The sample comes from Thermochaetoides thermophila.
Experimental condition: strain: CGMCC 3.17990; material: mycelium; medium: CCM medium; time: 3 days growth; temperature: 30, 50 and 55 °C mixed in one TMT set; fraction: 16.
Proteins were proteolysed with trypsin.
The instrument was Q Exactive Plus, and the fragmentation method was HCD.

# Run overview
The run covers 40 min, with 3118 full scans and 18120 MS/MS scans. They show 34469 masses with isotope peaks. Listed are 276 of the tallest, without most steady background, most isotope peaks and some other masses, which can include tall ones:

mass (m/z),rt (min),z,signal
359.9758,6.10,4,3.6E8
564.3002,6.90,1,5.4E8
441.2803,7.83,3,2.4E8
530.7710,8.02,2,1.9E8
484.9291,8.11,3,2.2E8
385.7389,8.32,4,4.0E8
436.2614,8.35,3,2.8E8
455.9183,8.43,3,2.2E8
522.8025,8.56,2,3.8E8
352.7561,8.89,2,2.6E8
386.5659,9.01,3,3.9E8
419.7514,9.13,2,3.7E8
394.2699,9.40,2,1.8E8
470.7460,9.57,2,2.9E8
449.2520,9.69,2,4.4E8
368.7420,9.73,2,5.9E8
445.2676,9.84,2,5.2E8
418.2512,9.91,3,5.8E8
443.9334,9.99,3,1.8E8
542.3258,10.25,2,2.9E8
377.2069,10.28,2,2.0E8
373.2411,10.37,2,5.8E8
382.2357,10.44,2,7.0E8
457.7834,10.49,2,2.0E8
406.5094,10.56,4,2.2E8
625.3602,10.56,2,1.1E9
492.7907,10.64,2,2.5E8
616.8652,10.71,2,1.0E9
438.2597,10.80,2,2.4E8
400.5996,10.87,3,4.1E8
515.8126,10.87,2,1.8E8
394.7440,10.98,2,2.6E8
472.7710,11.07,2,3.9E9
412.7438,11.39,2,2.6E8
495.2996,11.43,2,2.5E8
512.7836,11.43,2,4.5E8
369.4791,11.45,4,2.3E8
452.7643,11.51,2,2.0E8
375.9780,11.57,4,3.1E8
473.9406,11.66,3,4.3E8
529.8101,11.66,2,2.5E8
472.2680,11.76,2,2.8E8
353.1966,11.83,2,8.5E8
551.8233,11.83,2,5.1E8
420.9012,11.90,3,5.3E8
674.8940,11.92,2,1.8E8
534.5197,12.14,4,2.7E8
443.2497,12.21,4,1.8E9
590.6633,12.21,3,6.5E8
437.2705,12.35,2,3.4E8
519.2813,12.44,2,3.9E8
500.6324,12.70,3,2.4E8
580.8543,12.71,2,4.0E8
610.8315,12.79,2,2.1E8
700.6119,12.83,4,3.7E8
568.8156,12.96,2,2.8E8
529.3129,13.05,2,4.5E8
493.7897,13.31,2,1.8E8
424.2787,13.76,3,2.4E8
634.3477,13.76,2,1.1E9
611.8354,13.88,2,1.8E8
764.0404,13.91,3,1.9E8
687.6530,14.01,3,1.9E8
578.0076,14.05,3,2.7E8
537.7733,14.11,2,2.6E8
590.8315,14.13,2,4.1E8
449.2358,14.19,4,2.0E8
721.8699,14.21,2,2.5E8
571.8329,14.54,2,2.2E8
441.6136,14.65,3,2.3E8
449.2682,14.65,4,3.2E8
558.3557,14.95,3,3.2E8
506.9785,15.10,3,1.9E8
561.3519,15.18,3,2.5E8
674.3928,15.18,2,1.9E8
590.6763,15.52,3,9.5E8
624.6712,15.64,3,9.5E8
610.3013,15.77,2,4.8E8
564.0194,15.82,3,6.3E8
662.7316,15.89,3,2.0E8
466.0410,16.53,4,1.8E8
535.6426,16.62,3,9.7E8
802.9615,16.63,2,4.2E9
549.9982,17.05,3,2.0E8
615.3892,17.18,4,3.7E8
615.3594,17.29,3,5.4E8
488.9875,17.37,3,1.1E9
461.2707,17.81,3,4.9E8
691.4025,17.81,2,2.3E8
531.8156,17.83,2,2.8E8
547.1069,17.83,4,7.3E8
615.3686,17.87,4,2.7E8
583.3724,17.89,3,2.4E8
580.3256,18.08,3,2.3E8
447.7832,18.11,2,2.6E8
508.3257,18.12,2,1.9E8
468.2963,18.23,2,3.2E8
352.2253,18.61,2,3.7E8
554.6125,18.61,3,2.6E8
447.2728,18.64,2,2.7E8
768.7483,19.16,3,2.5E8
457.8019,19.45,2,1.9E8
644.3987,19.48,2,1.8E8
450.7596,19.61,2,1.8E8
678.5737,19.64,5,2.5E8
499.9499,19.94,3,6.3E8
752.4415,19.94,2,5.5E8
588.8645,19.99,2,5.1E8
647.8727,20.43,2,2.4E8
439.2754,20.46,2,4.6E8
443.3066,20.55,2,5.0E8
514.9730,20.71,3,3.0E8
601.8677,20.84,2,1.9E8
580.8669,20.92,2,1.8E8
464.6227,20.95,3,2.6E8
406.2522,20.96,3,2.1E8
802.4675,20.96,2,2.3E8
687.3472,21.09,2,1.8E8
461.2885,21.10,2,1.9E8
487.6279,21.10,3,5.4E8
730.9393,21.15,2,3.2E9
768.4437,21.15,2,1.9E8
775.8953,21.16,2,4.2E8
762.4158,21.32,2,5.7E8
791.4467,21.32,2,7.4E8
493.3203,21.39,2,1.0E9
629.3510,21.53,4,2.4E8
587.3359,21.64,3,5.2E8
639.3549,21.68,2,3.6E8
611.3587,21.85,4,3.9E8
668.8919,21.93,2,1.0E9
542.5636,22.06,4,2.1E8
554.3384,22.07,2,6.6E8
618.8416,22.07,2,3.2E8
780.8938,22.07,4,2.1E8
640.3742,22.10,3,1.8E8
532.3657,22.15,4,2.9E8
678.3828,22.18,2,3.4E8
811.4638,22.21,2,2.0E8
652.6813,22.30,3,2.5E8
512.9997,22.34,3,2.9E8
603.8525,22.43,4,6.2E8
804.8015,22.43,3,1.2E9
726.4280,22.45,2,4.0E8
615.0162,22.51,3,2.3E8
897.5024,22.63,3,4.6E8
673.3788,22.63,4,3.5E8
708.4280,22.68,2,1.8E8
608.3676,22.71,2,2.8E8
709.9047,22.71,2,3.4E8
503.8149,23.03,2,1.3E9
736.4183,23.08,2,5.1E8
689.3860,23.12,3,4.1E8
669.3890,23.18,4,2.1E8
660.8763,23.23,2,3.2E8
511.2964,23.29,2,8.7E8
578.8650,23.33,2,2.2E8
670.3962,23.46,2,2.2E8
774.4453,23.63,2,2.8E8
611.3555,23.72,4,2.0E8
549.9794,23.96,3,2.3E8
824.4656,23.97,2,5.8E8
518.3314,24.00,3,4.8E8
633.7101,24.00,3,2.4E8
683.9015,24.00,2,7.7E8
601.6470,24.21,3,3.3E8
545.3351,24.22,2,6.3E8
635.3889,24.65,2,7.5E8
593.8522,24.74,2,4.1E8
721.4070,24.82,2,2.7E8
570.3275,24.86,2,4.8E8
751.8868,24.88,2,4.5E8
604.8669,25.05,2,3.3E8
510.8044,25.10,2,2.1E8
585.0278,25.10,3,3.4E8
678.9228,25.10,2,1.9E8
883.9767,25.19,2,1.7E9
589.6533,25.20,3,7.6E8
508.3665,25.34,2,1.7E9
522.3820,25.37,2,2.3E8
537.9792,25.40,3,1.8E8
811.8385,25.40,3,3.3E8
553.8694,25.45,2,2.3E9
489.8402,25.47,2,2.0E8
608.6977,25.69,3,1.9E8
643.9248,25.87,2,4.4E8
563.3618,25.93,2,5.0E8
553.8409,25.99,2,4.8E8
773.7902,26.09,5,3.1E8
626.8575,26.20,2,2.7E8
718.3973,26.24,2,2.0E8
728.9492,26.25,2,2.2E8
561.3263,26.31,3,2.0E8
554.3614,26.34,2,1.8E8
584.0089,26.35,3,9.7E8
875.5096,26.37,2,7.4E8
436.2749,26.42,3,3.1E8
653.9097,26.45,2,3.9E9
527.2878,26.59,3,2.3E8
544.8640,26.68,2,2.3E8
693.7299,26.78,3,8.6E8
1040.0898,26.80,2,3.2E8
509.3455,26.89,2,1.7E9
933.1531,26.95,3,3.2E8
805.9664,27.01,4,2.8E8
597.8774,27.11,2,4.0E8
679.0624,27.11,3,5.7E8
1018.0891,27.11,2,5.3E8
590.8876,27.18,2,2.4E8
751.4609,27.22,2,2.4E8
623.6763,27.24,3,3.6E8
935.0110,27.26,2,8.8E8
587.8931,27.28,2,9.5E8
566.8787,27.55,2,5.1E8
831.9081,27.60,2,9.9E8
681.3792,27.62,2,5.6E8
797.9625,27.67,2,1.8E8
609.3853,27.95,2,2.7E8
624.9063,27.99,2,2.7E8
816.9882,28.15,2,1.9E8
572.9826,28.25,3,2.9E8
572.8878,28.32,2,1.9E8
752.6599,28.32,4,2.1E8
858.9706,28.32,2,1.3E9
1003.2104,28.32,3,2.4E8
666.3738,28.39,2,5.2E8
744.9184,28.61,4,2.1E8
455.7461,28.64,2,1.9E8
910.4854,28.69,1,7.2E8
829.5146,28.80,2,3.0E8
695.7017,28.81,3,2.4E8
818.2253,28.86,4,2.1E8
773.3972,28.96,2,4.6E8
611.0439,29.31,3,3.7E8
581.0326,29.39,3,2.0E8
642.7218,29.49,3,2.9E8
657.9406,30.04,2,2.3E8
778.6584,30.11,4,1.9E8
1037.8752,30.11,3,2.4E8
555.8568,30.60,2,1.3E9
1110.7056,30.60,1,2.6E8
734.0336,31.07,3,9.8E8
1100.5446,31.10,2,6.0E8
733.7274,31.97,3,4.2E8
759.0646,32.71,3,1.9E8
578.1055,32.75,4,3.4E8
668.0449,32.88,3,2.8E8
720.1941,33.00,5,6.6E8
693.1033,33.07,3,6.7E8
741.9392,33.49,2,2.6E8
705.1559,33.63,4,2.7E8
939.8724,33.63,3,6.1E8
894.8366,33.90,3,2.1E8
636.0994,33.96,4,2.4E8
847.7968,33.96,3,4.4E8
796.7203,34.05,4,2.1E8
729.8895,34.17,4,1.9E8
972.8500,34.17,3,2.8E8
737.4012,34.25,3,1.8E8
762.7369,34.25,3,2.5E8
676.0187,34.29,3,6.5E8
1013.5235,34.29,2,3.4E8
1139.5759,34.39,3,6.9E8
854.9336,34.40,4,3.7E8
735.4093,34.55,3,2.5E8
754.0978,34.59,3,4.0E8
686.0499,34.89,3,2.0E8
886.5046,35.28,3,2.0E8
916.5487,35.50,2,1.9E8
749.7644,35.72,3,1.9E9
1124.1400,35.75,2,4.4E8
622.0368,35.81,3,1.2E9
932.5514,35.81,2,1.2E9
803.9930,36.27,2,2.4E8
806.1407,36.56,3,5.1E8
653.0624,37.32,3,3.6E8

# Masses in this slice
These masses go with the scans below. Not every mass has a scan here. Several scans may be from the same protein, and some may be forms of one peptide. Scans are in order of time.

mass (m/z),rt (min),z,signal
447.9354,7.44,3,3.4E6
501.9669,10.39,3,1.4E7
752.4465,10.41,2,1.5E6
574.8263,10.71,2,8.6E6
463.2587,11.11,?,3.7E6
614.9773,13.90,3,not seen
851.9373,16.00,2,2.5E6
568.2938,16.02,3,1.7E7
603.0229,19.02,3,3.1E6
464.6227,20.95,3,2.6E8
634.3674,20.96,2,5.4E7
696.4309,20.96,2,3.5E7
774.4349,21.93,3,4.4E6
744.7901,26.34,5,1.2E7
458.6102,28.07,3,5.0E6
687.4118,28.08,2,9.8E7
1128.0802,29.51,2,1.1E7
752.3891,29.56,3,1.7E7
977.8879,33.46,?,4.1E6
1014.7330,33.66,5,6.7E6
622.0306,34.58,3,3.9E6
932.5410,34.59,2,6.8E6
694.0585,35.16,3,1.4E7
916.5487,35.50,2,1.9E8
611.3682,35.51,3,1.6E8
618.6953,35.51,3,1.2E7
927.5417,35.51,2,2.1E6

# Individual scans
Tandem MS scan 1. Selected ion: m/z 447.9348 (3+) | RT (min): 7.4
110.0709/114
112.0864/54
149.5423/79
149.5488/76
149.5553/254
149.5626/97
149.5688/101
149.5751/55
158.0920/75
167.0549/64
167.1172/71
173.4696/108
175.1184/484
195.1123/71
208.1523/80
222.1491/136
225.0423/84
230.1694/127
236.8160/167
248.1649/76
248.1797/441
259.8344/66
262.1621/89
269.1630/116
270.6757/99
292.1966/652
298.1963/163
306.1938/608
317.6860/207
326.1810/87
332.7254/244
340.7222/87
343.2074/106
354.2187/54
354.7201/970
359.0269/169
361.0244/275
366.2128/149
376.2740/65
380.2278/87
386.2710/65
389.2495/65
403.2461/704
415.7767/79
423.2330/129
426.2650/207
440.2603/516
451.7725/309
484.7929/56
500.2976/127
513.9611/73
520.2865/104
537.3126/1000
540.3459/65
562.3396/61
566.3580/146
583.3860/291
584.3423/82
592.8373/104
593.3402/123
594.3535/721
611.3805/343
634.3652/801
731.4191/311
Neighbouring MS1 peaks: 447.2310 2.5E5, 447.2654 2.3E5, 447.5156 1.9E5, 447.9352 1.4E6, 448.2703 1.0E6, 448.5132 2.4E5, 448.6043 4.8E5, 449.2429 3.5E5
Match: [TMT6plex]-RGPAPPPPPAR
Certainty: 99%
Source protein: Putative wiskott-aldrich syndrome protein (CTHT_0012580, G0S173, Chaetomium thermophilum)
Annotated peaks: 537.31 is y5, 354.72 is b5++, 634.37 is y6, 594.35 is b4-NH3, 403.25 is b6++, 306.19 is b4++, 440.26 is y4, 175.12 is y1, 611.38 is b4, 731.42 is y7, 451.77 is b7++, 583.39 is a4, 317.69 is y6++, 426.27 is b2-NH3, 366.21 is y7++, 222.15 is b2++, 423.23 is y4-NH3, 500.30 is b8++, 230.17 is whole tag, 269.16 is y5++, 343.21 is y3, 520.29 is y5-NH3, 270.68 is b3++, 262.16 is b3-NH3++, 326.18 is y3-NH3, 584.34 is b10++, 158.09 is y1-NH3, 195.11 is internal PP, 167.12 is internal PP-CO, 540.35 is b3, 386.27 is b1, 112.09 is Imm-R-NH3

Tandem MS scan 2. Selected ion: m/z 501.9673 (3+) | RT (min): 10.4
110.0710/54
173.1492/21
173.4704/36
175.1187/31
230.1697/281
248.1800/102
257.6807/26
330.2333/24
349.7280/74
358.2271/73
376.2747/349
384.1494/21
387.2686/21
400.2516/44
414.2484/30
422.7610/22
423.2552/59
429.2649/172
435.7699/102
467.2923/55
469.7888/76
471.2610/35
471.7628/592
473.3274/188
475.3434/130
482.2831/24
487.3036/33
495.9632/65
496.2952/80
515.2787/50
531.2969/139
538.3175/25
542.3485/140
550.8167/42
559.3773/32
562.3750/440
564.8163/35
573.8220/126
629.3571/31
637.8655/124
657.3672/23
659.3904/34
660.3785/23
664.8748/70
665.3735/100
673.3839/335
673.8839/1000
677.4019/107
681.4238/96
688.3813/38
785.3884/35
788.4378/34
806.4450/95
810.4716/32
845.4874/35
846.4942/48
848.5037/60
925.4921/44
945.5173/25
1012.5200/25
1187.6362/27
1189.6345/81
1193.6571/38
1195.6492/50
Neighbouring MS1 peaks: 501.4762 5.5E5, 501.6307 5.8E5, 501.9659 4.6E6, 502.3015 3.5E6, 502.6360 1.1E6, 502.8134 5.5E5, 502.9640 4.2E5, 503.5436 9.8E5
Match: [TMT6plex]-QAIREDSVK[TMT6plex]
Certainty: 99%
Source protein: hydroxyacylglutathione hydrolase (CTHT_0066070, G0SGE8, Chaetomium thermophilum)
Annotated peaks: 471.76 is b6++, 562.38 is y3, 376.27 is y1, 230.17 is whole tag, 429.26 is b2, 542.35 is b3, 475.34 is y2, 677.40 is y4, 681.42 is b4-NH3, 806.45 is y5, 496.30 is prec-NH3+++, 349.73 is b4++, 358.23 is b1, 495.96 is prec-H2O+++, 515.28 is b7++, 925.49 is b6-NH3, 564.82 is b8++, 788.44 is y5-H2O, 659.39 is y4-H2O, 810.47 is b5-NH3, 414.25 is b5++, 538.32 is y7++, 945.52 is y6-NH3, 1012.52 is b7-NH3, 330.23 is a1, 660.38 is y4-NH3

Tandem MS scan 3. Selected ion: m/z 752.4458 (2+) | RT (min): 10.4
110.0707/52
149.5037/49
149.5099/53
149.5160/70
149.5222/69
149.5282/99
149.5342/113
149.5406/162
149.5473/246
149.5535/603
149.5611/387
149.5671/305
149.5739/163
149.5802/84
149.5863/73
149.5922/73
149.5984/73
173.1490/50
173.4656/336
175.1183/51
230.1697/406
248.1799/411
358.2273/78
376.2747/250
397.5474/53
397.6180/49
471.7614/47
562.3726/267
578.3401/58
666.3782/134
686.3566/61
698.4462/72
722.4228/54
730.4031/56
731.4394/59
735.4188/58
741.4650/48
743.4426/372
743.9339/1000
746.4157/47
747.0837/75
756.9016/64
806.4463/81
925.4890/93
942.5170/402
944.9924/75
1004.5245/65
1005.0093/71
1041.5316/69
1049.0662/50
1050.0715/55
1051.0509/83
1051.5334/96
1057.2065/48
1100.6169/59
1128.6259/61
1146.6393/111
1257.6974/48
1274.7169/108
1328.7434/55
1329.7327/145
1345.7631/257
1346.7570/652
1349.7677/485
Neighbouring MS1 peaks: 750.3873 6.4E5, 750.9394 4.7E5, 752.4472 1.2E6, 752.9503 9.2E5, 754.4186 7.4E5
The same neutral mass as scan 2, at another charge and at about the same time. Shared peaks include scan 2's b1, b6++, y1, y3 and y5.
Match: [TMT6plex]-QAIREDSVK[TMT6plex]
Certainty: 90%
Source protein: hydroxyacylglutathione hydrolase (CTHT_0066070, G0SGE8, Chaetomium thermophilum)
Annotated peaks: 743.93 is prec-NH3++, 230.17 is whole tag, 942.52 is b6, 743.44 is prec-H2O++, 562.37 is y3, 376.27 is y1, 925.49 is b6-NH3, 806.45 is y5, 358.23 is b1, 698.45 is b4, 1128.63 is b8, 1100.62 is a8, 471.76 is b6++

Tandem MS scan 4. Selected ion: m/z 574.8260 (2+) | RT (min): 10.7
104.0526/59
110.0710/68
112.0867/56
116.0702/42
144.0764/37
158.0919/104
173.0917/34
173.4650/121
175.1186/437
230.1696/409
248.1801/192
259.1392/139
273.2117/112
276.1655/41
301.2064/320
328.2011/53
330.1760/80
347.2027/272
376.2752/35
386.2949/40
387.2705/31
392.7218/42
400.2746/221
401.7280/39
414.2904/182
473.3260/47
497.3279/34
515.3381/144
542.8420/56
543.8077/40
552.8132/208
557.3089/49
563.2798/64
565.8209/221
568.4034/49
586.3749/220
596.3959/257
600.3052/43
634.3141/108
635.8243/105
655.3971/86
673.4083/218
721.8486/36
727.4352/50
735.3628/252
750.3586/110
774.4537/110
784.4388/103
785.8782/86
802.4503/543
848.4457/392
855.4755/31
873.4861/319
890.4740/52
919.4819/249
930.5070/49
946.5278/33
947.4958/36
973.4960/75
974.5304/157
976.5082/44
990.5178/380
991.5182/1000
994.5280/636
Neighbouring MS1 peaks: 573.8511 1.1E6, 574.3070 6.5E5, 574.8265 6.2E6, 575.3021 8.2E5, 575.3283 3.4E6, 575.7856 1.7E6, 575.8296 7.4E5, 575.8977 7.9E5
Match: [TMT6plex]-ALTASEATR
Certainty: 99%
Source protein: Putative lipid transfer protein (CTHT_0052550, G0SDP8, Chaetomium thermophilum)
Annotated peaks: 802.45 is b6, 175.12 is y1, 230.17 is whole tag, 848.45 is y8, 301.21 is b1, 873.49 is b7, 347.20 is y3, 735.36 is y7, 565.82 is prec-H2O++, 586.37 is b4, 673.41 is b5, 414.29 is b2, 974.53 is b8, 515.34 is b3, 259.14 is y2-NH3, 273.21 is a1, 774.45 is a6, 634.31 is y6, 158.09 is y1-NH3, 784.44 is b6-H2O, 655.40 is b5-H2O, 330.18 is y3-NH3, 563.28 is y5, 112.09 is Imm-R-NH3, 276.17 is y2, 386.29 is a2, 497.33 is b3-H2O, 173.09 is internal TA, 855.48 is b7-H2O

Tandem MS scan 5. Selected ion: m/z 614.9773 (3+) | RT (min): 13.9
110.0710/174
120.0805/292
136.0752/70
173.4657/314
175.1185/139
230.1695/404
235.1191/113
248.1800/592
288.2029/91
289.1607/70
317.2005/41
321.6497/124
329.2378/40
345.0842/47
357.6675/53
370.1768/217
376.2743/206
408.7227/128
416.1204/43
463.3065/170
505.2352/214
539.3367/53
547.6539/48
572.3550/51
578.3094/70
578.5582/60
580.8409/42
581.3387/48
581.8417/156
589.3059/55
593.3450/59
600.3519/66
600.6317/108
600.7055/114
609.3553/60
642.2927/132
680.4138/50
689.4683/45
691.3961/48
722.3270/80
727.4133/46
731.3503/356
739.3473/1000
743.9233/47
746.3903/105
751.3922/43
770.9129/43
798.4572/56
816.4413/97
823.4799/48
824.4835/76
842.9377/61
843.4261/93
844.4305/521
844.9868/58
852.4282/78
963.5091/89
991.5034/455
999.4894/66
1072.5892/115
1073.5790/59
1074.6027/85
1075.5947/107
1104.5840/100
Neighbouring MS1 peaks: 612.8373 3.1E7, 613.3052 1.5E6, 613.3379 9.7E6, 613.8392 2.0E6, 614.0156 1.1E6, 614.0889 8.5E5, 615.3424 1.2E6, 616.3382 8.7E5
Match: [TMT6plex]-GASD[Carbamidomethyl]GGIFIPHSENR
Certainty: 65%
Source protein: Large ribosomal subunit protein uL18 (HT_0063640, G0SEG2, Chaetomium thermophilum), if the peptide is right
Annotated peaks: 739.35 is y6, 844.43 is b7, 991.50 is b8, 230.17 is whole tag, 731.35 is b6, 120.08 is Imm-F, 370.18 is y6++, 505.24 is y4, 110.07 is Imm-H, 175.12 is y1, 642.29 is y5, 321.65 is y5++, 235.12 is internal PH, 1104.58 is b9, 816.44 is a7, 963.51 is a8, 852.43 is y7, 289.16 is y2, 999.49 is y8

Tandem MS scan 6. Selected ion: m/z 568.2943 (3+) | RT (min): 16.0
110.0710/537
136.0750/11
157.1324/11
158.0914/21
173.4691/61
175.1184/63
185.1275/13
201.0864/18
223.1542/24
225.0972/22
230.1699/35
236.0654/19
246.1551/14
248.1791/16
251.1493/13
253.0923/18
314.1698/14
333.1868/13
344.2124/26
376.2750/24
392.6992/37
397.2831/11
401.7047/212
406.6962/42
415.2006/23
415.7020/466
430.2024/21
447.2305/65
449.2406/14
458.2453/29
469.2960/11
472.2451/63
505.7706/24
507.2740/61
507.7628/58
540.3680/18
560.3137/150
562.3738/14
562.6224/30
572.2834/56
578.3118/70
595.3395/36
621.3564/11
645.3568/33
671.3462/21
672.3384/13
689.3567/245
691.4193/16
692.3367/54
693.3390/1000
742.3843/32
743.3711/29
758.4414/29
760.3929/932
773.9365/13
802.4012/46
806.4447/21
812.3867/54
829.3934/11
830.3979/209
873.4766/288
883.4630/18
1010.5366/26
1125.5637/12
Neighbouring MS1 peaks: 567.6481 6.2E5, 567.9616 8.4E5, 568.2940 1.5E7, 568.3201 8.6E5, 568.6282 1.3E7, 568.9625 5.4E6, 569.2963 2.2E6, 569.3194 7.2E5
Match: [TMT6plex]-NYADHIAELNSAR
Certainty: 99%
Source protein: Fumarylacetoacetase-like C-terminal domain-containing protein (CTHT_0056680, G0SCC0, Chaetomium thermophilum)
Annotated peaks: 693.34 is b4, 760.39 is y7, 110.07 is Imm-H, 415.70 is b5++, 873.48 is y8, 689.36 is y6, 830.40 is b5, 560.31 is y5, 578.31 is b3, 447.23 is y4, 175.12 is y1, 472.25 is b6++, 507.27 is b2, 507.76 is b7++, 572.28 is b8++, 812.39 is b5-H2O, 802.40 is a5, 406.70 is b5-H2O++, 230.17 is whole tag, 742.38 is y7-H2O, 562.62 is prec-NH3+++, 743.37 is y7-NH3, 1010.54 is y9, 344.21 is b1, 505.77 is y9++, 223.15 is internal HI-CO, 225.10 is internal DH-CO, 430.20 is y4-NH3, 158.09 is y1-NH3, 671.35 is y6-H2O, 201.09 is internal AE, 253.09 is internal DH, 246.16 is y2, 314.17 is internal IAE, 251.15 is internal HI, 333.19 is y3, 185.13 is internal IA, 1125.56 is y10, 157.13 is internal IA-CO, 136.08 is Imm-Y

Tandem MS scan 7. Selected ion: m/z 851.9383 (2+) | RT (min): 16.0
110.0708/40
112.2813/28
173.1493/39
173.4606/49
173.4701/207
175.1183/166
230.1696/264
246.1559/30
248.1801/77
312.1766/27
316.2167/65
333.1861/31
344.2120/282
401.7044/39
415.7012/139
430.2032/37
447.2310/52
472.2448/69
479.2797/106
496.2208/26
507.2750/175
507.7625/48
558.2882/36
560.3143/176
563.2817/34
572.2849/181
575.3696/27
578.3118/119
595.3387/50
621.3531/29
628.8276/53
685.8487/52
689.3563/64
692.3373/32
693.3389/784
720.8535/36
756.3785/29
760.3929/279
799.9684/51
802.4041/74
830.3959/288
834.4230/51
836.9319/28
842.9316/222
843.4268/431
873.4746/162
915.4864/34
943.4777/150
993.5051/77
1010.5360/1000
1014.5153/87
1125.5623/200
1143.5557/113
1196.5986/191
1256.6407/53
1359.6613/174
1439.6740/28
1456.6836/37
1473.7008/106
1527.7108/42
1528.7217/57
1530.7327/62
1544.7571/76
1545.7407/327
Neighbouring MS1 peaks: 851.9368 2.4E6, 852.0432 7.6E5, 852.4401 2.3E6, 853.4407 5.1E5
The same neutral mass as scan 6, at another charge and at about the same time. Shared peaks include that scan's y3, y4, y5, y6, y7, y8, y9 and y10.
Match: [TMT6plex]-NYADHIAELNSAR
Certainty: 99%
Source protein: Fumarylacetoacetase-like C-terminal domain-containing protein (CTHT_0056680, G0SCC0, Chaetomium thermophilum)
Annotated peaks: 1010.54 is y9, 693.34 is b4, 843.43 is prec-NH3++, 830.40 is b5, 344.21 is b1, 760.39 is y7, 230.17 is whole tag, 842.93 is prec-H2O++, 1125.56 is y10, 1196.60 is y11, 572.28 is b8++, 560.31 is y5, 507.28 is b2, 1359.66 is y12, 175.12 is y1, 873.47 is y8, 943.48 is b6, 578.31 is b3, 1143.56 is b8, 479.28 is a2, 1014.52 is b7, 993.51 is y9-NH3, 802.40 is a5, 472.24 is b6++, 316.22 is a1, 689.36 is y6, 628.83 is b9++, 1256.64 is b9, 685.85 is b10++, 447.23 is y4, 507.76 is b7++, 110.07 is Imm-H, 430.20 is y4-NH3, 720.85 is b11-NH3++, 915.49 is a6, 563.28 is y10++, 333.19 is y3, 246.16 is y2

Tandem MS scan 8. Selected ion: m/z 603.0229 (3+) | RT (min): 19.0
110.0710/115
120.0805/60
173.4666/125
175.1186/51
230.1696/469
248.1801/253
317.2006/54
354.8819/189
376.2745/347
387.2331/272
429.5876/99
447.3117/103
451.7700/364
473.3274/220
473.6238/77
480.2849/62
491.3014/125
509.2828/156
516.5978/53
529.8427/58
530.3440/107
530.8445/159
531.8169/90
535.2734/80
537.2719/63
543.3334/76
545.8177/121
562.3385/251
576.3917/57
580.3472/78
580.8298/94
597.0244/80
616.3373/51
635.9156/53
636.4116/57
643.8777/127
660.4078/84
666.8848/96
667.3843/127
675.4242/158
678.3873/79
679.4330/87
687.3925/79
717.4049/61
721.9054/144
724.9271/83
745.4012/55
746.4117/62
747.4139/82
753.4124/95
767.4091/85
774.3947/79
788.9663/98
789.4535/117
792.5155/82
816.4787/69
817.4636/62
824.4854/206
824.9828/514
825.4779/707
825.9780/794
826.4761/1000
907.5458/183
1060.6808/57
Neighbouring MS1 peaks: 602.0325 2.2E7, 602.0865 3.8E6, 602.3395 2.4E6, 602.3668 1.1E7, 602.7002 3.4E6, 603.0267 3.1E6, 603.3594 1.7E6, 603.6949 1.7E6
Match: [TMT6plex]-EEWK[TMT6plex]AESLK[TMT6plex]
Certainty: 90%
Source protein: Large ribosomal subunit protein uL18 (HT_0063640, G0SEG2, Chaetomium thermophilum)
Annotated peaks: 230.17 is whole tag, 376.27 is y1, 660.41 is y7++, 724.93 is y8++, 597.02 is prec-H2O+++, 576.39 is y3, 616.34 is b6++

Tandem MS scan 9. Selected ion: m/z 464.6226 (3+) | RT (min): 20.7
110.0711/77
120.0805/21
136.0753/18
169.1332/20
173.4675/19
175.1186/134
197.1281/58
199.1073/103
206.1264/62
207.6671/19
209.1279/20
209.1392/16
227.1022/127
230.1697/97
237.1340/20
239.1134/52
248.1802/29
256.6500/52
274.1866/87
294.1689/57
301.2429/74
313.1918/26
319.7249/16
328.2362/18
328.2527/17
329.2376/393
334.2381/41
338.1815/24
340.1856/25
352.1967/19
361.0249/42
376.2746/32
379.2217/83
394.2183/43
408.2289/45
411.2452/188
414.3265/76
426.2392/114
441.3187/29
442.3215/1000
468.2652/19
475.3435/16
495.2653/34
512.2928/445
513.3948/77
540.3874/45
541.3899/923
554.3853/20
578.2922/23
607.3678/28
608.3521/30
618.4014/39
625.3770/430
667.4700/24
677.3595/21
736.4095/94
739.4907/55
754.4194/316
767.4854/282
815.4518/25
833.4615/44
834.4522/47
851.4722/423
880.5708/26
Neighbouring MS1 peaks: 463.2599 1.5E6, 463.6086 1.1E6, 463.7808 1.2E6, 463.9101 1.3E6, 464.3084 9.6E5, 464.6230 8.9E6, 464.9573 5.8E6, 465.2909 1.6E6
Match: [TMT6plex]-VIVPELTHVR
Certainty: 99%
Source protein: Cytochrome c oxidase subunit 2 (CTHT_m000310, G1DJA1, Chaetomium thermophilum)
Annotated peaks: 442.32 is b2, 541.39 is b3, 512.29 is y4, 625.38 is y5, 851.47 is y7, 329.24 is b1, 754.42 is y6, 767.49 is b5, 411.25 is y3, 175.12 is y1, 227.10 is internal PE, 426.24 is y7++, 199.11 is internal PE-CO, 230.17 is whole tag, 736.41 is y6-H2O, 274.19 is y2, 513.39 is a3, 110.07 is Imm-H, 414.33 is a2, 301.24 is a1, 206.13 is y3++, 197.13 is internal VP, 739.49 is a5, 256.65 is y4++, 239.11 is internal TH, 834.45 is y7-NH3, 833.46 is y7-H2O, 394.22 is y3-NH3, 495.27 is y4-NH3, 608.35 is y5-NH3, 607.37 is y5-H2O, 313.19 is y5++, 880.57 is b6, 340.19 is internal PEL, 338.18 is internal THV, 578.29 is internal PELTH, 677.36 is internal PELTHV, 237.13 is internal HV, 169.13 is internal VP-CO, 352.20 is internal LTH, 209.14 is internal HV-CO

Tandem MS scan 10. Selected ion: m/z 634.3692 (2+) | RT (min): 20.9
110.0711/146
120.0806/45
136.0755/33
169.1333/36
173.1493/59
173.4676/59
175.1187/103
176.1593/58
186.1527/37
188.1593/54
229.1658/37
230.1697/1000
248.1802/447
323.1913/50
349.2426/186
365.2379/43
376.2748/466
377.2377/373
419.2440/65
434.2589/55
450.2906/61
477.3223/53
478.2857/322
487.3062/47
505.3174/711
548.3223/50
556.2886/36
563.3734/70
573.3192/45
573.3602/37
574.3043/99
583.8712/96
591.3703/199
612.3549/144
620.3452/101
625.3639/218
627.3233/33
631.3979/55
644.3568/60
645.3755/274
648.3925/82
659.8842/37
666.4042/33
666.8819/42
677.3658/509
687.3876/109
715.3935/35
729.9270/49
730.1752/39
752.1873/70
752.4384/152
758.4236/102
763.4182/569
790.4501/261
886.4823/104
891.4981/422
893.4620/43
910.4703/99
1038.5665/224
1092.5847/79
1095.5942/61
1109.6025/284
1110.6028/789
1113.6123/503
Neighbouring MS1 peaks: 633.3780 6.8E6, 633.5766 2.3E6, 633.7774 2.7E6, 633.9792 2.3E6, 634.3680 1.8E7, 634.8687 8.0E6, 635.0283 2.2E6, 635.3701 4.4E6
Match: [TMT6plex]-FTIGDEK[TMT6plex]
Certainty: 99%
Source protein: hydroxyacylglutathione hydrolase (CTHT_0066070, G0SGE8, Chaetomium thermophilum)
Annotated peaks: 230.17 is whole tag, 505.32 is y2, 763.42 is b5, 677.37 is y4, 376.27 is y1, 891.50 is y6, 377.24 is b1, 478.29 is b2, 790.45 is y5, 625.36 is prec-H2O++, 591.37 is b3, 349.24 is a1, 620.35 is y3, 648.39 is b4, 563.37 is a3, 450.29 is a2, 487.31 is y2-H2O, 120.08 is Imm-F, 573.36 is b3-H2O

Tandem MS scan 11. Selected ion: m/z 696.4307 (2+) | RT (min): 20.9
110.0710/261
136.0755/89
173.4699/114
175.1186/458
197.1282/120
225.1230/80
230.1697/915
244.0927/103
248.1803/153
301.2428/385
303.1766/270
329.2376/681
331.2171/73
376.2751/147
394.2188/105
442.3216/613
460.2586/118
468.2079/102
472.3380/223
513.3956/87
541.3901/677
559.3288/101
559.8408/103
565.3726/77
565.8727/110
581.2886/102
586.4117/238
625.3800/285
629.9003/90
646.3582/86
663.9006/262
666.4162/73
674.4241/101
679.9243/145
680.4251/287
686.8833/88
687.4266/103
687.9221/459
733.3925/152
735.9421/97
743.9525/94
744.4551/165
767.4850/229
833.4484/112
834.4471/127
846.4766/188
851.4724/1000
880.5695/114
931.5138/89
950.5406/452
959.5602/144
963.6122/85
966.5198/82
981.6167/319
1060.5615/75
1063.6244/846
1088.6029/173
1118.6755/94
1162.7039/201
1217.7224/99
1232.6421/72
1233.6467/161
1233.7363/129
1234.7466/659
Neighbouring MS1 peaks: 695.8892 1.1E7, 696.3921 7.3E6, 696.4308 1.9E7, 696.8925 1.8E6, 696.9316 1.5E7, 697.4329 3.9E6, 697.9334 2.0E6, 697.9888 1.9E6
The same neutral mass as scan 9, in a different charge state and at about the same time. Shared peaks include scan 9's b1, b2, b3, b5, b6, y1, y5 and y7.
Match: [TMT6plex]-VIVPELTHVR
Certainty: 99%
Source protein: Cytochrome c oxidase subunit 2 (CTHT_m000310, G1DJA1, Chaetomium thermophilum)
Annotated peaks: 851.47 is y7, 230.17 is whole tag, 1063.62 is y9, 329.24 is b1, 541.39 is b3, 442.32 is b2, 687.92 is prec-NH3++, 175.12 is y1, 950.54 is y8, 301.24 is a1, 981.62 is b7, 625.38 is y5, 110.07 is Imm-H, 767.49 is b5, 834.45 is y7-NH3, 197.13 is internal VP, 880.57 is b6, 394.22 is y3-NH3, 559.84 is b8++, 687.43 is prec-H2O++, 1118.68 is b8, 513.40 is a3, 963.61 is b7-H2O

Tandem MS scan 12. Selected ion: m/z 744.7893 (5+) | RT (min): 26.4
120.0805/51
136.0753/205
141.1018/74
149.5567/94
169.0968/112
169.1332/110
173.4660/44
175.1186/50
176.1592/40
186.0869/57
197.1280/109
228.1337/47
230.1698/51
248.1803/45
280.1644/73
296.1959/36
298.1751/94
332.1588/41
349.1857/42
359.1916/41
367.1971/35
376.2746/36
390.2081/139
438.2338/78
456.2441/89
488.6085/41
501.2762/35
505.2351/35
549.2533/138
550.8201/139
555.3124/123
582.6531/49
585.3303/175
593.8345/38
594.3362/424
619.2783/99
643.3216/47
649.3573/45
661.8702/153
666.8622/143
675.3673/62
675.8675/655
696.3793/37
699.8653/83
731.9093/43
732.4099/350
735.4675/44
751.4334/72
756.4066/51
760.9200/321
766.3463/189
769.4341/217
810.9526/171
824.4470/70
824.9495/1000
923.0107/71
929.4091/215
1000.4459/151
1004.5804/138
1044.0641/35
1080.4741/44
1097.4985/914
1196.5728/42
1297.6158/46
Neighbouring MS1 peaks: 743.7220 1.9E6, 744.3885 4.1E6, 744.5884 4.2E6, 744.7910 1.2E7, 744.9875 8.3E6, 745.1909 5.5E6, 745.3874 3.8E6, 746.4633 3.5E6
Match: no confident match

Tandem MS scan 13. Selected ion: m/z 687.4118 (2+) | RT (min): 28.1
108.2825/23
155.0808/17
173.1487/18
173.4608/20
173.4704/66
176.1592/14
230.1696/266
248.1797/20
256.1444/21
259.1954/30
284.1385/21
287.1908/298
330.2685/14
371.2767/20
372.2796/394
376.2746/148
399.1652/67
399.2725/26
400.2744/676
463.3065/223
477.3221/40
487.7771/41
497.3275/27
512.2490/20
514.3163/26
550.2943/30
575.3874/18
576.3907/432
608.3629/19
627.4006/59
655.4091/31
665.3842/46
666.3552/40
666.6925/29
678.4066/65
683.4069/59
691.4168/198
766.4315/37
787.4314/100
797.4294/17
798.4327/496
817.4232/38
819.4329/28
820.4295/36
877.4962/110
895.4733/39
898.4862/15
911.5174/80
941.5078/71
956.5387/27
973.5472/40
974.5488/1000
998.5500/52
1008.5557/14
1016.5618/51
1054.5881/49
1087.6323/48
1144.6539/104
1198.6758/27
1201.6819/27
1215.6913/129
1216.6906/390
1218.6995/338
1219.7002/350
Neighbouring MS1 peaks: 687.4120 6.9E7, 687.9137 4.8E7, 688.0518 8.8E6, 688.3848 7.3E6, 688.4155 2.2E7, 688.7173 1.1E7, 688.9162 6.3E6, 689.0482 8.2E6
Match: [TMT6plex]-GLPWDISK[TMT6plex]
Certainty: 99%
Source protein: Fumarylacetoacetase-like C-terminal domain-containing protein (CTHT_0056680, G0SCC0, Chaetomium thermophilum)
Annotated peaks: 974.55 is y6, 400.27 is b2, 798.43 is b5, 576.39 is y3, 372.28 is a2, 287.19 is b1, 230.17 is whole tag, 463.31 is y2, 691.42 is y4, 376.27 is y1, 877.50 is y5, 911.52 is b6, 399.17 is internal PWD, 678.41 is prec-H2O++, 683.41 is b4, 998.55 is b7, 1087.63 is y7, 487.78 is y6++, 655.41 is a4, 259.20 is a1, 497.33 is b3, 956.54 is y6-H2O, 256.14 is internal PW-CO, 284.14 is internal PW, 512.25 is internal LPWD

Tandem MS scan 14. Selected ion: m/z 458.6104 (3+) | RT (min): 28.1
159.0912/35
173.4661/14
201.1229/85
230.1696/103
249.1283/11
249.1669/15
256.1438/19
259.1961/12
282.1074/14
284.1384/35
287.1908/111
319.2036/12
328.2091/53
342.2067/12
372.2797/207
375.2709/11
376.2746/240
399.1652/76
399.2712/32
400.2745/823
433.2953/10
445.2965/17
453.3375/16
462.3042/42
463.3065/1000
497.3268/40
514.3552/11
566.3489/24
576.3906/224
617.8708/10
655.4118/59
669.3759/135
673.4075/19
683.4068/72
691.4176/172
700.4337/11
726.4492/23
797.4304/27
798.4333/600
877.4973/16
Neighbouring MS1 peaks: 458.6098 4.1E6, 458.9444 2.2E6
The same neutral mass as scan 13, at another charge and at about the same time. Shared peaks include scan 13's b3, b4, b5, y1, y2, y3, y4 and y5.
Match: [TMT6plex]-GLPWDISK[TMT6plex]
Certainty: 99%
Source protein: Fumarylacetoacetase-like C-terminal domain-containing protein (CTHT_0056680, G0SCC0, Chaetomium thermophilum)
Annotated peaks: 463.31 is y2, 400.27 is b2, 798.43 is b5, 376.27 is y1, 576.39 is y3, 372.28 is a2, 691.42 is y4, 287.19 is b1, 230.17 is whole tag, 201.12 is internal IS, 399.17 is internal PWD, 683.41 is b4, 655.41 is a4, 497.33 is b3, 284.14 is internal PW, 159.09 is Imm-W, 256.14 is internal PW-CO, 673.41 is y4-H2O, 445.30 is y2-H2O, 877.50 is y5, 259.20 is a1

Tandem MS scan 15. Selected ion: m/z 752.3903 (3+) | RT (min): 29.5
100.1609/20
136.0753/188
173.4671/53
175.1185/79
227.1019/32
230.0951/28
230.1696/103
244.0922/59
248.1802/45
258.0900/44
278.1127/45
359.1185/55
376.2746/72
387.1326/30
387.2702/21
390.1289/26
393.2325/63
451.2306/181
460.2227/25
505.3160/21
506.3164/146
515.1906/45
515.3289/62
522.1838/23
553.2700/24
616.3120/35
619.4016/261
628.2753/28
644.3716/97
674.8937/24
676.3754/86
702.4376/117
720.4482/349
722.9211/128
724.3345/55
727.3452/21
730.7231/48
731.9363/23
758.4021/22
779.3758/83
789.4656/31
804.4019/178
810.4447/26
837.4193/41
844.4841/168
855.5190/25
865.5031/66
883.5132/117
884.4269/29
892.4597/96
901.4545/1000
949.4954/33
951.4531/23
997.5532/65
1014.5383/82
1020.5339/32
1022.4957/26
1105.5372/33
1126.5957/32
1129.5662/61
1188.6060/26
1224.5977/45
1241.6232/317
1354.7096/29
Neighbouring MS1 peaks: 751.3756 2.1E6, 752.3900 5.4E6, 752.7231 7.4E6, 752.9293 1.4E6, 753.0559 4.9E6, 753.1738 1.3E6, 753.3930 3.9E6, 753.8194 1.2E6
Match: [TMT6plex]-YLLTYNEDIPC[Carbamidomethyl]EQLVR
Certainty: 99%
Source protein: Proteasome subunit alpha type (CTHT_0064110, G0SEK9, Chaetomium thermophilum)
Annotated peaks: 901.45 is y7, 720.45 is b4, 1241.62 is b8, 619.40 is b3, 136.08 is Imm-Y, 451.23 is y7++, 804.40 is y6, 506.32 is b2, 702.44 is b4-H2O, 883.51 is b5, 230.17 is whole tag, 644.37 is y5, 1014.54 is y8, 175.12 is y1, 865.50 is b5-H2O, 997.55 is b6, 393.23 is b1, 515.33 is y4, 1129.57 is y9, 244.09 is internal NE, 359.12 is internal NED, 278.11 is internal YN, 515.19 is internal PC[Carbamidomethyl]EQ, 1224.60 is b8-NH3, 258.09 is internal PC[Carbamidomethyl], 1126.60 is b7, 387.13 is internal PC[Carbamidomethyl]E, 884.43 is y7-NH3, 1354.71 is b9, 230.10 is internal PC[Carbamidomethyl]-CO, 628.28 is internal PC[Carbamidomethyl]EQL, 855.52 is a5, 522.18 is internal YNED, 387.27 is y3, 727.35 is internal PC[Carbamidomethyl]EQLV

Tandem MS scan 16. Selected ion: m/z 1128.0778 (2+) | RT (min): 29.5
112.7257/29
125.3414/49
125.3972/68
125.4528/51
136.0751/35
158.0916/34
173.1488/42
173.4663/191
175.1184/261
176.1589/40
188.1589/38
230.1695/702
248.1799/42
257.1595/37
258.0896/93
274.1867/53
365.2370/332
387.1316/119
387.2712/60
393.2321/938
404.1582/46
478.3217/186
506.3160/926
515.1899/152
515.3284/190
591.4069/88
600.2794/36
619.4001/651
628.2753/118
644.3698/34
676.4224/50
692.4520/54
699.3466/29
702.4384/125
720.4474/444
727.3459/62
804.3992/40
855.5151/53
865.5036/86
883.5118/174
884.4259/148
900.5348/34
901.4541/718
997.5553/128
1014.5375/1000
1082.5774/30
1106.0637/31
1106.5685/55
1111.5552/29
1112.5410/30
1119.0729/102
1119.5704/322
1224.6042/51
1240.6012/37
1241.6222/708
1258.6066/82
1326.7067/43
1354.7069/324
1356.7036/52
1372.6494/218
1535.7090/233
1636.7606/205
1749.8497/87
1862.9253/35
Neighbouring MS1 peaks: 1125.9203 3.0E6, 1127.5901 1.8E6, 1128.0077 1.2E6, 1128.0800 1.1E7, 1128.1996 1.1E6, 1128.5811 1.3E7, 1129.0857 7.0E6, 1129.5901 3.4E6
The same neutral mass as scan 15, at another charge and at about the same time. Recurring here: that scan's b9, y1, y3, y4, y5, y6, y7 and y8.
Match: [TMT6plex]-YLLTYNEDIPC[Carbamidomethyl]EQLVR
Certainty: 99%
Source protein: Proteasome subunit alpha type (CTHT_0064110, G0SEK9, Chaetomium thermophilum)
Annotated peaks: 1014.54 is y8, 393.23 is b1, 506.32 is b2, 901.45 is y7, 1241.62 is b8, 230.17 is whole tag, 619.40 is b3, 720.45 is b4, 365.24 is a1, 1354.71 is b9, 1119.57 is prec-NH3++, 175.12 is y1, 1535.71 is y12, 1372.65 is y11, 1636.76 is y13, 515.33 is y4, 478.32 is a2, 883.51 is b5, 515.19 is internal PC[Carbamidomethyl]EQ, 884.43 is y7-NH3, 997.56 is b6, 702.44 is b4-H2O, 387.13 is internal PC[Carbamidomethyl]E, 628.28 is internal PC[Carbamidomethyl]EQL, 1119.07 is prec-H2O++, 258.09 is internal PC[Carbamidomethyl], 591.41 is a3, 1749.85 is y14, 865.50 is b5-H2O, 1258.61 is y10, 727.35 is internal PC[Carbamidomethyl]EQLV, 387.27 is y3, 692.45 is a4, 855.52 is a5, 274.19 is y2, 1224.60 is b8-NH3, 1326.71 is a9, 804.40 is y6, 1240.60 is y10-H2O, 257.16 is y2-NH3, 136.08 is Imm-Y, 1862.93 is y15, 158.09 is y1-NH3, 644.37 is y5, 1112.54 is y9-NH3, 1111.56 is y9-H2O

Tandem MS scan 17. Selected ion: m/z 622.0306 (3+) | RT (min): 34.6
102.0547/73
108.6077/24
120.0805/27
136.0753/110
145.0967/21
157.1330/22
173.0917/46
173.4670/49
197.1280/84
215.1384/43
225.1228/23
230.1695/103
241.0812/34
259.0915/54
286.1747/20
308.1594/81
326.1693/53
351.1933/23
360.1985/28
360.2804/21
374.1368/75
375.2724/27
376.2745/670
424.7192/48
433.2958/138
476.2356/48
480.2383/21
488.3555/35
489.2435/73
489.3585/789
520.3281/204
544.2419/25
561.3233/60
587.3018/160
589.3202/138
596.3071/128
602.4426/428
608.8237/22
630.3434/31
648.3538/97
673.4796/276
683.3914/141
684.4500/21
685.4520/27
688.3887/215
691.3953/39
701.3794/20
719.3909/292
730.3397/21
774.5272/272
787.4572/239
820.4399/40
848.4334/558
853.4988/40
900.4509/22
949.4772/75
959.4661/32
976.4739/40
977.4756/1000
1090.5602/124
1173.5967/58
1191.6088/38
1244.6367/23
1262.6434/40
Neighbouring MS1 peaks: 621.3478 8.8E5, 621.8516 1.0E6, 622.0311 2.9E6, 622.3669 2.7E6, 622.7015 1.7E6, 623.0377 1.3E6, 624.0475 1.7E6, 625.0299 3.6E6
Match: [TMT6plex]-LW[Dioxidation]SAEEITALLK[TMT6plex]
Certainty: 90%
Source protein: Proteasome subunit alpha type (CTHT_0064110, G0SEK9, Chaetomium thermophilum)
Annotated peaks: 977.48 is b6, 489.36 is y2, 376.27 is y1, 848.43 is b5, 602.44 is y3, 719.39 is b4, 673.48 is y4, 774.53 is y5, 1090.56 is b7, 230.17 is whole tag, 648.35 is b3, 197.13 is internal IT-H2O, 949.48 is a6, 102.05 is Imm-E, 561.32 is b2, 1173.60 is b8-H2O, 259.09 is internal EE, 173.09 is internal TA, 215.14 is internal IT, 820.44 is a5, 1262.64 is b9, 691.40 is a4, 1191.61 is b8, 241.08 is internal EE-H2O, 959.47 is b6-H2O, 630.34 is b3-H2O, 1244.64 is b9-H2O, 145.10 is internal TA-CO, 286.17 is internal ITA, 701.38 is b4-H2O

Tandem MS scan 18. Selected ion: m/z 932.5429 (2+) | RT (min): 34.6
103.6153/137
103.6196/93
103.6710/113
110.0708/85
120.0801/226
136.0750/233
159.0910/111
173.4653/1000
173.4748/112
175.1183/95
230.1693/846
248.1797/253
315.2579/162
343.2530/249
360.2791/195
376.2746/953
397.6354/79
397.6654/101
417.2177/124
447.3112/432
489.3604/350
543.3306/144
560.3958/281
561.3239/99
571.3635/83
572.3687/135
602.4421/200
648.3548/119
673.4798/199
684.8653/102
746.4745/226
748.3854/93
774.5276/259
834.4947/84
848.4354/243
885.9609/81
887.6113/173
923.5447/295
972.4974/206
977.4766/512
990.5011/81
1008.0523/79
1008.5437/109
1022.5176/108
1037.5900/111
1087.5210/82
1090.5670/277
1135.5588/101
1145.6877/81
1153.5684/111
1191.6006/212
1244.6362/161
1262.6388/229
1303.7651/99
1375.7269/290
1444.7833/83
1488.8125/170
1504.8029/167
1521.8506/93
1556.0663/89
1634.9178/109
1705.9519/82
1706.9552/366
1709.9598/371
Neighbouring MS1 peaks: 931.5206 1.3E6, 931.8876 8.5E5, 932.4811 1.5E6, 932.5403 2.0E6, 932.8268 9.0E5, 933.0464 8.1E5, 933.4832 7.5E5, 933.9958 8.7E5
The same neutral mass as scan 17, in a different charge state and at about the same time. Shared peaks include that scan's b7, b8, b9, y1, y2, y3, y4 and y5.
Match: [TMT6plex]-LW[Dioxidation]SAEEITALLK[TMT6plex]
Certainty: 90%
Source protein: Proteasome subunit alpha type (CTHT_0064110, G0SEK9, Chaetomium thermophilum)
Annotated peaks: 376.27 is y1, 230.17 is whole tag, 977.48 is b6, 489.36 is y2, 923.54 is prec-H2O++, 1375.73 is b10, 1090.57 is b7, 774.53 is y5, 343.25 is b1, 848.44 is b5, 1262.64 is b9, 1191.60 is b8, 602.44 is y3, 673.48 is y4, 887.61 is y6, 1488.81 is b11, 1504.80 is y11-NH3, 315.26 is a1, 1244.64 is b9-H2O, 648.35 is b3, 159.09 is Imm-W, 1303.77 is y10, 561.32 is b2, 1145.69 is y8

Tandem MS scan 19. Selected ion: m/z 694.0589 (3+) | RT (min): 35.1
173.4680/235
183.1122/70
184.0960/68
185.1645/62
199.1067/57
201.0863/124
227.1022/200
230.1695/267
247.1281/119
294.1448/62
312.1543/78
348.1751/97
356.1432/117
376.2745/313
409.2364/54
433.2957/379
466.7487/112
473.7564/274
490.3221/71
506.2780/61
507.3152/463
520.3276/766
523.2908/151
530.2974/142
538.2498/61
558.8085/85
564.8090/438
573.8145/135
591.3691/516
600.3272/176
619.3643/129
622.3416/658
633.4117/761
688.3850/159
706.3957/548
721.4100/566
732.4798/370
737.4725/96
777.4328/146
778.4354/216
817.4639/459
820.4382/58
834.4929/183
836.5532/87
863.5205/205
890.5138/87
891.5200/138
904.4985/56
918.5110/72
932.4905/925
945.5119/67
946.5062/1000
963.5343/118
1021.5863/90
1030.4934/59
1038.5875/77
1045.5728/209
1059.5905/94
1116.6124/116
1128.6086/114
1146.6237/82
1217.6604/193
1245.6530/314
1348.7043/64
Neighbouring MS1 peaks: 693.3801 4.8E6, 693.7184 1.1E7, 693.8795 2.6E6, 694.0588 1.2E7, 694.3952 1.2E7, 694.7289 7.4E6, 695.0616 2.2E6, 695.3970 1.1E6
Match: [TMT6plex]-FELSPELAEIVDMK[TMT6plex] selected as M+1
Certainty: 90%
Annotated peaks: 946.51 is y6-NH3, 932.49 is b6, 622.34 is y3, 721.41 is y4, 706.40 is b4, 591.37 is a3, 507.32 is y2, 817.46 is y5-NH3, 1245.65 is b9, 376.27 is y1, 473.76 is y6-NH3++, 230.17 is whole tag, 778.44 is y12-H2O++, 1045.57 is b7, 227.10 is internal PE, 1217.66 is a9, 834.49 is y5, 688.39 is b4-H2O, 619.36 is b3, 201.09 is internal AE, 963.53 is y6, 1116.61 is b8, 506.28 is b2, 199.11 is internal PE-CO, 904.50 is a6, 409.24 is y5-NH3++

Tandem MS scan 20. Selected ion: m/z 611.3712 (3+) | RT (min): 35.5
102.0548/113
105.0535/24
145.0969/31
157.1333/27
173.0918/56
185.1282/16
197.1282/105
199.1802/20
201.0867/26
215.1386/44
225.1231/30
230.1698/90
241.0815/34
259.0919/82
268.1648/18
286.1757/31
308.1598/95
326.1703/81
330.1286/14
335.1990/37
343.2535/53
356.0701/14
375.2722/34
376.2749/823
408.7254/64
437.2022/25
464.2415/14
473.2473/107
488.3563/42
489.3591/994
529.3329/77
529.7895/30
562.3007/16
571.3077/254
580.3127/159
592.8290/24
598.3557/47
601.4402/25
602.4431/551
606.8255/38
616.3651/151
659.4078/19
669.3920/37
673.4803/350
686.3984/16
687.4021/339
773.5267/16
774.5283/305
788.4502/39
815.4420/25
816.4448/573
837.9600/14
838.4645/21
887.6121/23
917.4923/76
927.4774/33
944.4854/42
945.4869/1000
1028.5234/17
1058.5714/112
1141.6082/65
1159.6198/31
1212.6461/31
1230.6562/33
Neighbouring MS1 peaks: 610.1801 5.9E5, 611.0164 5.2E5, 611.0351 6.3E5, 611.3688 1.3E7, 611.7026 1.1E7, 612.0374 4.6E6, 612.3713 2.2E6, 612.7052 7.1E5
Compared with scan 17, the neutral mass is about 31.98 Da lighter. Shared peaks include scan 17's y1, y2, y3, y4 and y5. Moved by the same mass: scan 17's b2 to 529.33, b3 to 616.37, b4 to 687.40, b5 to 816.44, b6 to 945.49.
Match: [TMT6plex]-LWSAEEITALLK[TMT6plex]
Certainty: 99%
Source protein: Proteasome subunit alpha type (CTHT_0064110, G0SEK9, Chaetomium thermophilum)
Annotated peaks: 945.49 is b6, 489.36 is y2, 376.27 is y1, 816.44 is b5, 602.44 is y3, 673.48 is y4, 687.40 is b4, 774.53 is y5, 616.37 is b3, 102.05 is Imm-E, 1058.57 is b7, 197.13 is internal IT-H2O, 230.17 is whole tag, 259.09 is internal EE, 529.33 is b2, 917.49 is a6, 1141.61 is b8-H2O, 173.09 is internal TA, 343.25 is b1, 598.36 is b3-H2O, 215.14 is internal IT, 788.45 is a5, 669.39 is b4-H2O, 241.08 is internal EE-H2O, 1230.66 is b9, 927.48 is b6-H2O, 145.10 is internal TA-CO, 286.18 is internal ITA, 1212.65 is b9-H2O, 1159.62 is b8, 157.13 is internal AL-CO, 201.09 is internal AE, 887.61 is y6, 659.41 is a4, 268.16 is internal ITA-H2O, 185.13 is internal AL, 330.13 is internal AEE

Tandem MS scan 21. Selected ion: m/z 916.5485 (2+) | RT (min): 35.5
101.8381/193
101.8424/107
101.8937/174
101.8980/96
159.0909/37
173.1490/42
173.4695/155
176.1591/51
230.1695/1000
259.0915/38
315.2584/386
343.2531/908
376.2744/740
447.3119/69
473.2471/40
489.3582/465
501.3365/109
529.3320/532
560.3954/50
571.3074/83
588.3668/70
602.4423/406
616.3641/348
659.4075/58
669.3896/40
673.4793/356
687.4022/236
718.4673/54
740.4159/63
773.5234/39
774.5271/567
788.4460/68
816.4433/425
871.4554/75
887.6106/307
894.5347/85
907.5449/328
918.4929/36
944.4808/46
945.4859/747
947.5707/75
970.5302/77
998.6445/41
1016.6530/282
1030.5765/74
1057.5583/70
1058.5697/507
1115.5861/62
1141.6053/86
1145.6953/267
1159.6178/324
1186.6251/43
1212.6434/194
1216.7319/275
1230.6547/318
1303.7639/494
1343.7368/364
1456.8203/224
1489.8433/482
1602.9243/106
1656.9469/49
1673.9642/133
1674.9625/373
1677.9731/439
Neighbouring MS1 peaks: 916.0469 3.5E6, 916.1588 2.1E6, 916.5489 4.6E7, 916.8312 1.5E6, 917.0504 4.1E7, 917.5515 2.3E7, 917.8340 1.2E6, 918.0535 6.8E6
Same neutral mass as scan 20, at another charge and at about the same time. Shared peaks include that scan's b8, b9, y1, y2, y3, y4, y5 and y6.
Match: [TMT6plex]-LWSAEEITALLK[TMT6plex]
Certainty: 99%
Source protein: Proteasome subunit alpha type (CTHT_0064110, G0SEK9, Chaetomium thermophilum)
Annotated peaks: 230.17 is whole tag, 343.25 is b1, 945.49 is b6, 376.27 is y1, 774.53 is y5, 529.33 is b2, 1058.57 is b7, 1303.76 is y10, 1489.84 is y11, 489.36 is y2, 816.44 is b5, 602.44 is y3, 315.26 is a1, 1343.74 is b10, 673.48 is y4, 616.36 is b3, 907.54 is prec-H2O++, 1159.62 is b8, 1230.65 is b9, 887.61 is y6, 1016.65 is y7, 1216.73 is y9, 1145.70 is y8, 687.40 is b4, 1456.82 is b11, 1212.64 is b9-H2O, 501.34 is a2, 1141.61 is b8-H2O, 1030.58 is a7, 588.37 is a3, 788.45 is a5, 659.41 is a4, 998.64 is y7-H2O, 669.39 is b4-H2O, 259.09 is internal EE, 159.09 is Imm-W

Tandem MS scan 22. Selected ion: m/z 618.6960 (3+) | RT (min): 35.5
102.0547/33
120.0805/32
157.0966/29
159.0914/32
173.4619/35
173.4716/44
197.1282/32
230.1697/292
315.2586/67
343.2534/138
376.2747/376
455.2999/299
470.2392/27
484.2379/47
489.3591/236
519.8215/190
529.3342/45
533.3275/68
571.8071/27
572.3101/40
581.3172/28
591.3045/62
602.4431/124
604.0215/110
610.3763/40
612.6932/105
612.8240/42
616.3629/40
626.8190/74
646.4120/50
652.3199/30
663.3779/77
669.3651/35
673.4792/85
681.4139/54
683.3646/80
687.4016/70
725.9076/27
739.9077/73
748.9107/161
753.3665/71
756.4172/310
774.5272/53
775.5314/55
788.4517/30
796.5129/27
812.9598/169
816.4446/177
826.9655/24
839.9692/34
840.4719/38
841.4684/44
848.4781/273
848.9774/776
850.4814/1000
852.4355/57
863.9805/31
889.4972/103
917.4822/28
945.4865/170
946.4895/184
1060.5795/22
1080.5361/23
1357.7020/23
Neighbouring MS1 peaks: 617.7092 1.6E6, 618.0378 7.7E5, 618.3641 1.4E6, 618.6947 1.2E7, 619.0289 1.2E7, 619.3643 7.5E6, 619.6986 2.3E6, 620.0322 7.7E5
Match: unassigned

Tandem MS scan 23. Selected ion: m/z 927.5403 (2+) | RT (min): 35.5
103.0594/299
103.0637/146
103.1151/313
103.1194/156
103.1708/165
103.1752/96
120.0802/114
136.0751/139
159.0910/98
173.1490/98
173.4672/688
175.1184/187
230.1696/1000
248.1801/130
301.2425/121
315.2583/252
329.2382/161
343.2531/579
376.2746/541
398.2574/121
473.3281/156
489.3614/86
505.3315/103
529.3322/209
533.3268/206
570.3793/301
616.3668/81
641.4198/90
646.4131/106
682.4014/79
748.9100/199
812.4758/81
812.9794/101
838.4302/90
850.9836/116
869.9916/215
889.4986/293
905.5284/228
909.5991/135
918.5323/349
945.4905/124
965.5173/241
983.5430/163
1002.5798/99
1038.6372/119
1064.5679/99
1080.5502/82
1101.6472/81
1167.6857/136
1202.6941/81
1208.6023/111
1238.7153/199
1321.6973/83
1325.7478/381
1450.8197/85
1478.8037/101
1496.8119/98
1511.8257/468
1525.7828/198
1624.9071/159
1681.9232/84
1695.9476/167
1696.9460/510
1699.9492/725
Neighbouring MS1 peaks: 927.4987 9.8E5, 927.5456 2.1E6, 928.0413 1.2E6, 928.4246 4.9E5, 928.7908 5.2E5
Match: none found

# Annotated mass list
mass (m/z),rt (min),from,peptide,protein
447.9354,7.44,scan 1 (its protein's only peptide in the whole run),[TMT6plex]-RGPAPPPPPAR,Putative wiskott-aldrich syndrome protein (G0S173) (rests on one peptide)
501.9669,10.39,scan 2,[TMT6plex]-QAIREDSVK[TMT6plex],hydroxyacylglutathione hydrolase (G0SGE8)
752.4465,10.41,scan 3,[TMT6plex]-QAIREDSVK[TMT6plex],hydroxyacylglutathione hydrolase (G0SGE8)
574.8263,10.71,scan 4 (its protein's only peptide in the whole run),[TMT6plex]-ALTASEATR,Putative lipid transfer protein (G0SDP8) (rests on one peptide)
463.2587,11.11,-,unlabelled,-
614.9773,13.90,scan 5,[TMT6plex]-GASD[Carbamidomethyl]GGIFIPHSENR (uncertain),"HT_0063640, if the peptide is right"
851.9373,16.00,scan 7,[TMT6plex]-NYADHIAELNSAR,Fumarylacetoacetase-like C-terminal domain-containing protein (G0SCC0)
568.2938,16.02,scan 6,[TMT6plex]-NYADHIAELNSAR,Fumarylacetoacetase-like C-terminal domain-containing protein (G0SCC0)
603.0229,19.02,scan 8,[TMT6plex]-EEWK[TMT6plex]AESLK[TMT6plex],HT_0063640
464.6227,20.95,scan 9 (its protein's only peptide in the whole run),[TMT6plex]-VIVPELTHVR,Cytochrome c oxidase subunit 2 (G1DJA1) (rests on one peptide)
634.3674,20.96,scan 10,[TMT6plex]-FTIGDEK[TMT6plex],hydroxyacylglutathione hydrolase (G0SGE8)
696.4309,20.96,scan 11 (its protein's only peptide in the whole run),[TMT6plex]-VIVPELTHVR,Cytochrome c oxidase subunit 2 (G1DJA1) (rests on one peptide)
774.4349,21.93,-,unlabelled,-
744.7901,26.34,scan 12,unlabelled,-
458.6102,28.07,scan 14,[TMT6plex]-GLPWDISK[TMT6plex],Fumarylacetoacetase-like C-terminal domain-containing protein (G0SCC0)
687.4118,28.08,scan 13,[TMT6plex]-GLPWDISK[TMT6plex],Fumarylacetoacetase-like C-terminal domain-containing protein (G0SCC0)
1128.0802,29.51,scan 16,[TMT6plex]-YLLTYNEDIPC[Carbamidomethyl]EQLVR,Proteasome subunit alpha type (G0SEK9)
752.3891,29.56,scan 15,[TMT6plex]-YLLTYNEDIPC[Carbamidomethyl]EQLVR,Proteasome subunit alpha type (G0SEK9)
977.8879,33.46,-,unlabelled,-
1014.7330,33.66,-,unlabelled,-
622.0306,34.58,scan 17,[TMT6plex]-LW[Dioxidation]SAEEITALLK[TMT6plex],Proteasome subunit alpha type (G0SEK9)
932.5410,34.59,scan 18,[TMT6plex]-LW[Dioxidation]SAEEITALLK[TMT6plex],Proteasome subunit alpha type (G0SEK9)
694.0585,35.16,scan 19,[TMT6plex]-FELSPELAEIVDMK[TMT6plex] selected as M+1,-
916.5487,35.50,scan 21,[TMT6plex]-LWSAEEITALLK[TMT6plex],Proteasome subunit alpha type (G0SEK9)
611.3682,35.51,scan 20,[TMT6plex]-LWSAEEITALLK[TMT6plex],Proteasome subunit alpha type (G0SEK9)
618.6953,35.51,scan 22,unlabelled,-
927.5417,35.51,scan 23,unlabelled,-

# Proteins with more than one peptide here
- Scans 2, 3 and 10: 2 peptides of hydroxyacylglutathione hydrolase (CTHT_0066070, G0SGE8, Chaetomium thermophilum). These scans cover residues 45-53 and 213-219 of its 511 residues.
- Scans 6, 7, 13 and 14: 2 peptides of Fumarylacetoacetase-like C-terminal domain-containing protein (CTHT_0056680, G0SCC0, Chaetomium thermophilum). These scans cover residues 28-40 and 121-128 of its 242 residues.
- Scans 15, 16, 17, 18, 20 and 21: 2 peptides of Proteasome subunit alpha type (CTHT_0064110, G0SEK9, Chaetomium thermophilum). These scans cover residues 97-112 and 227-238 of its 251 residues.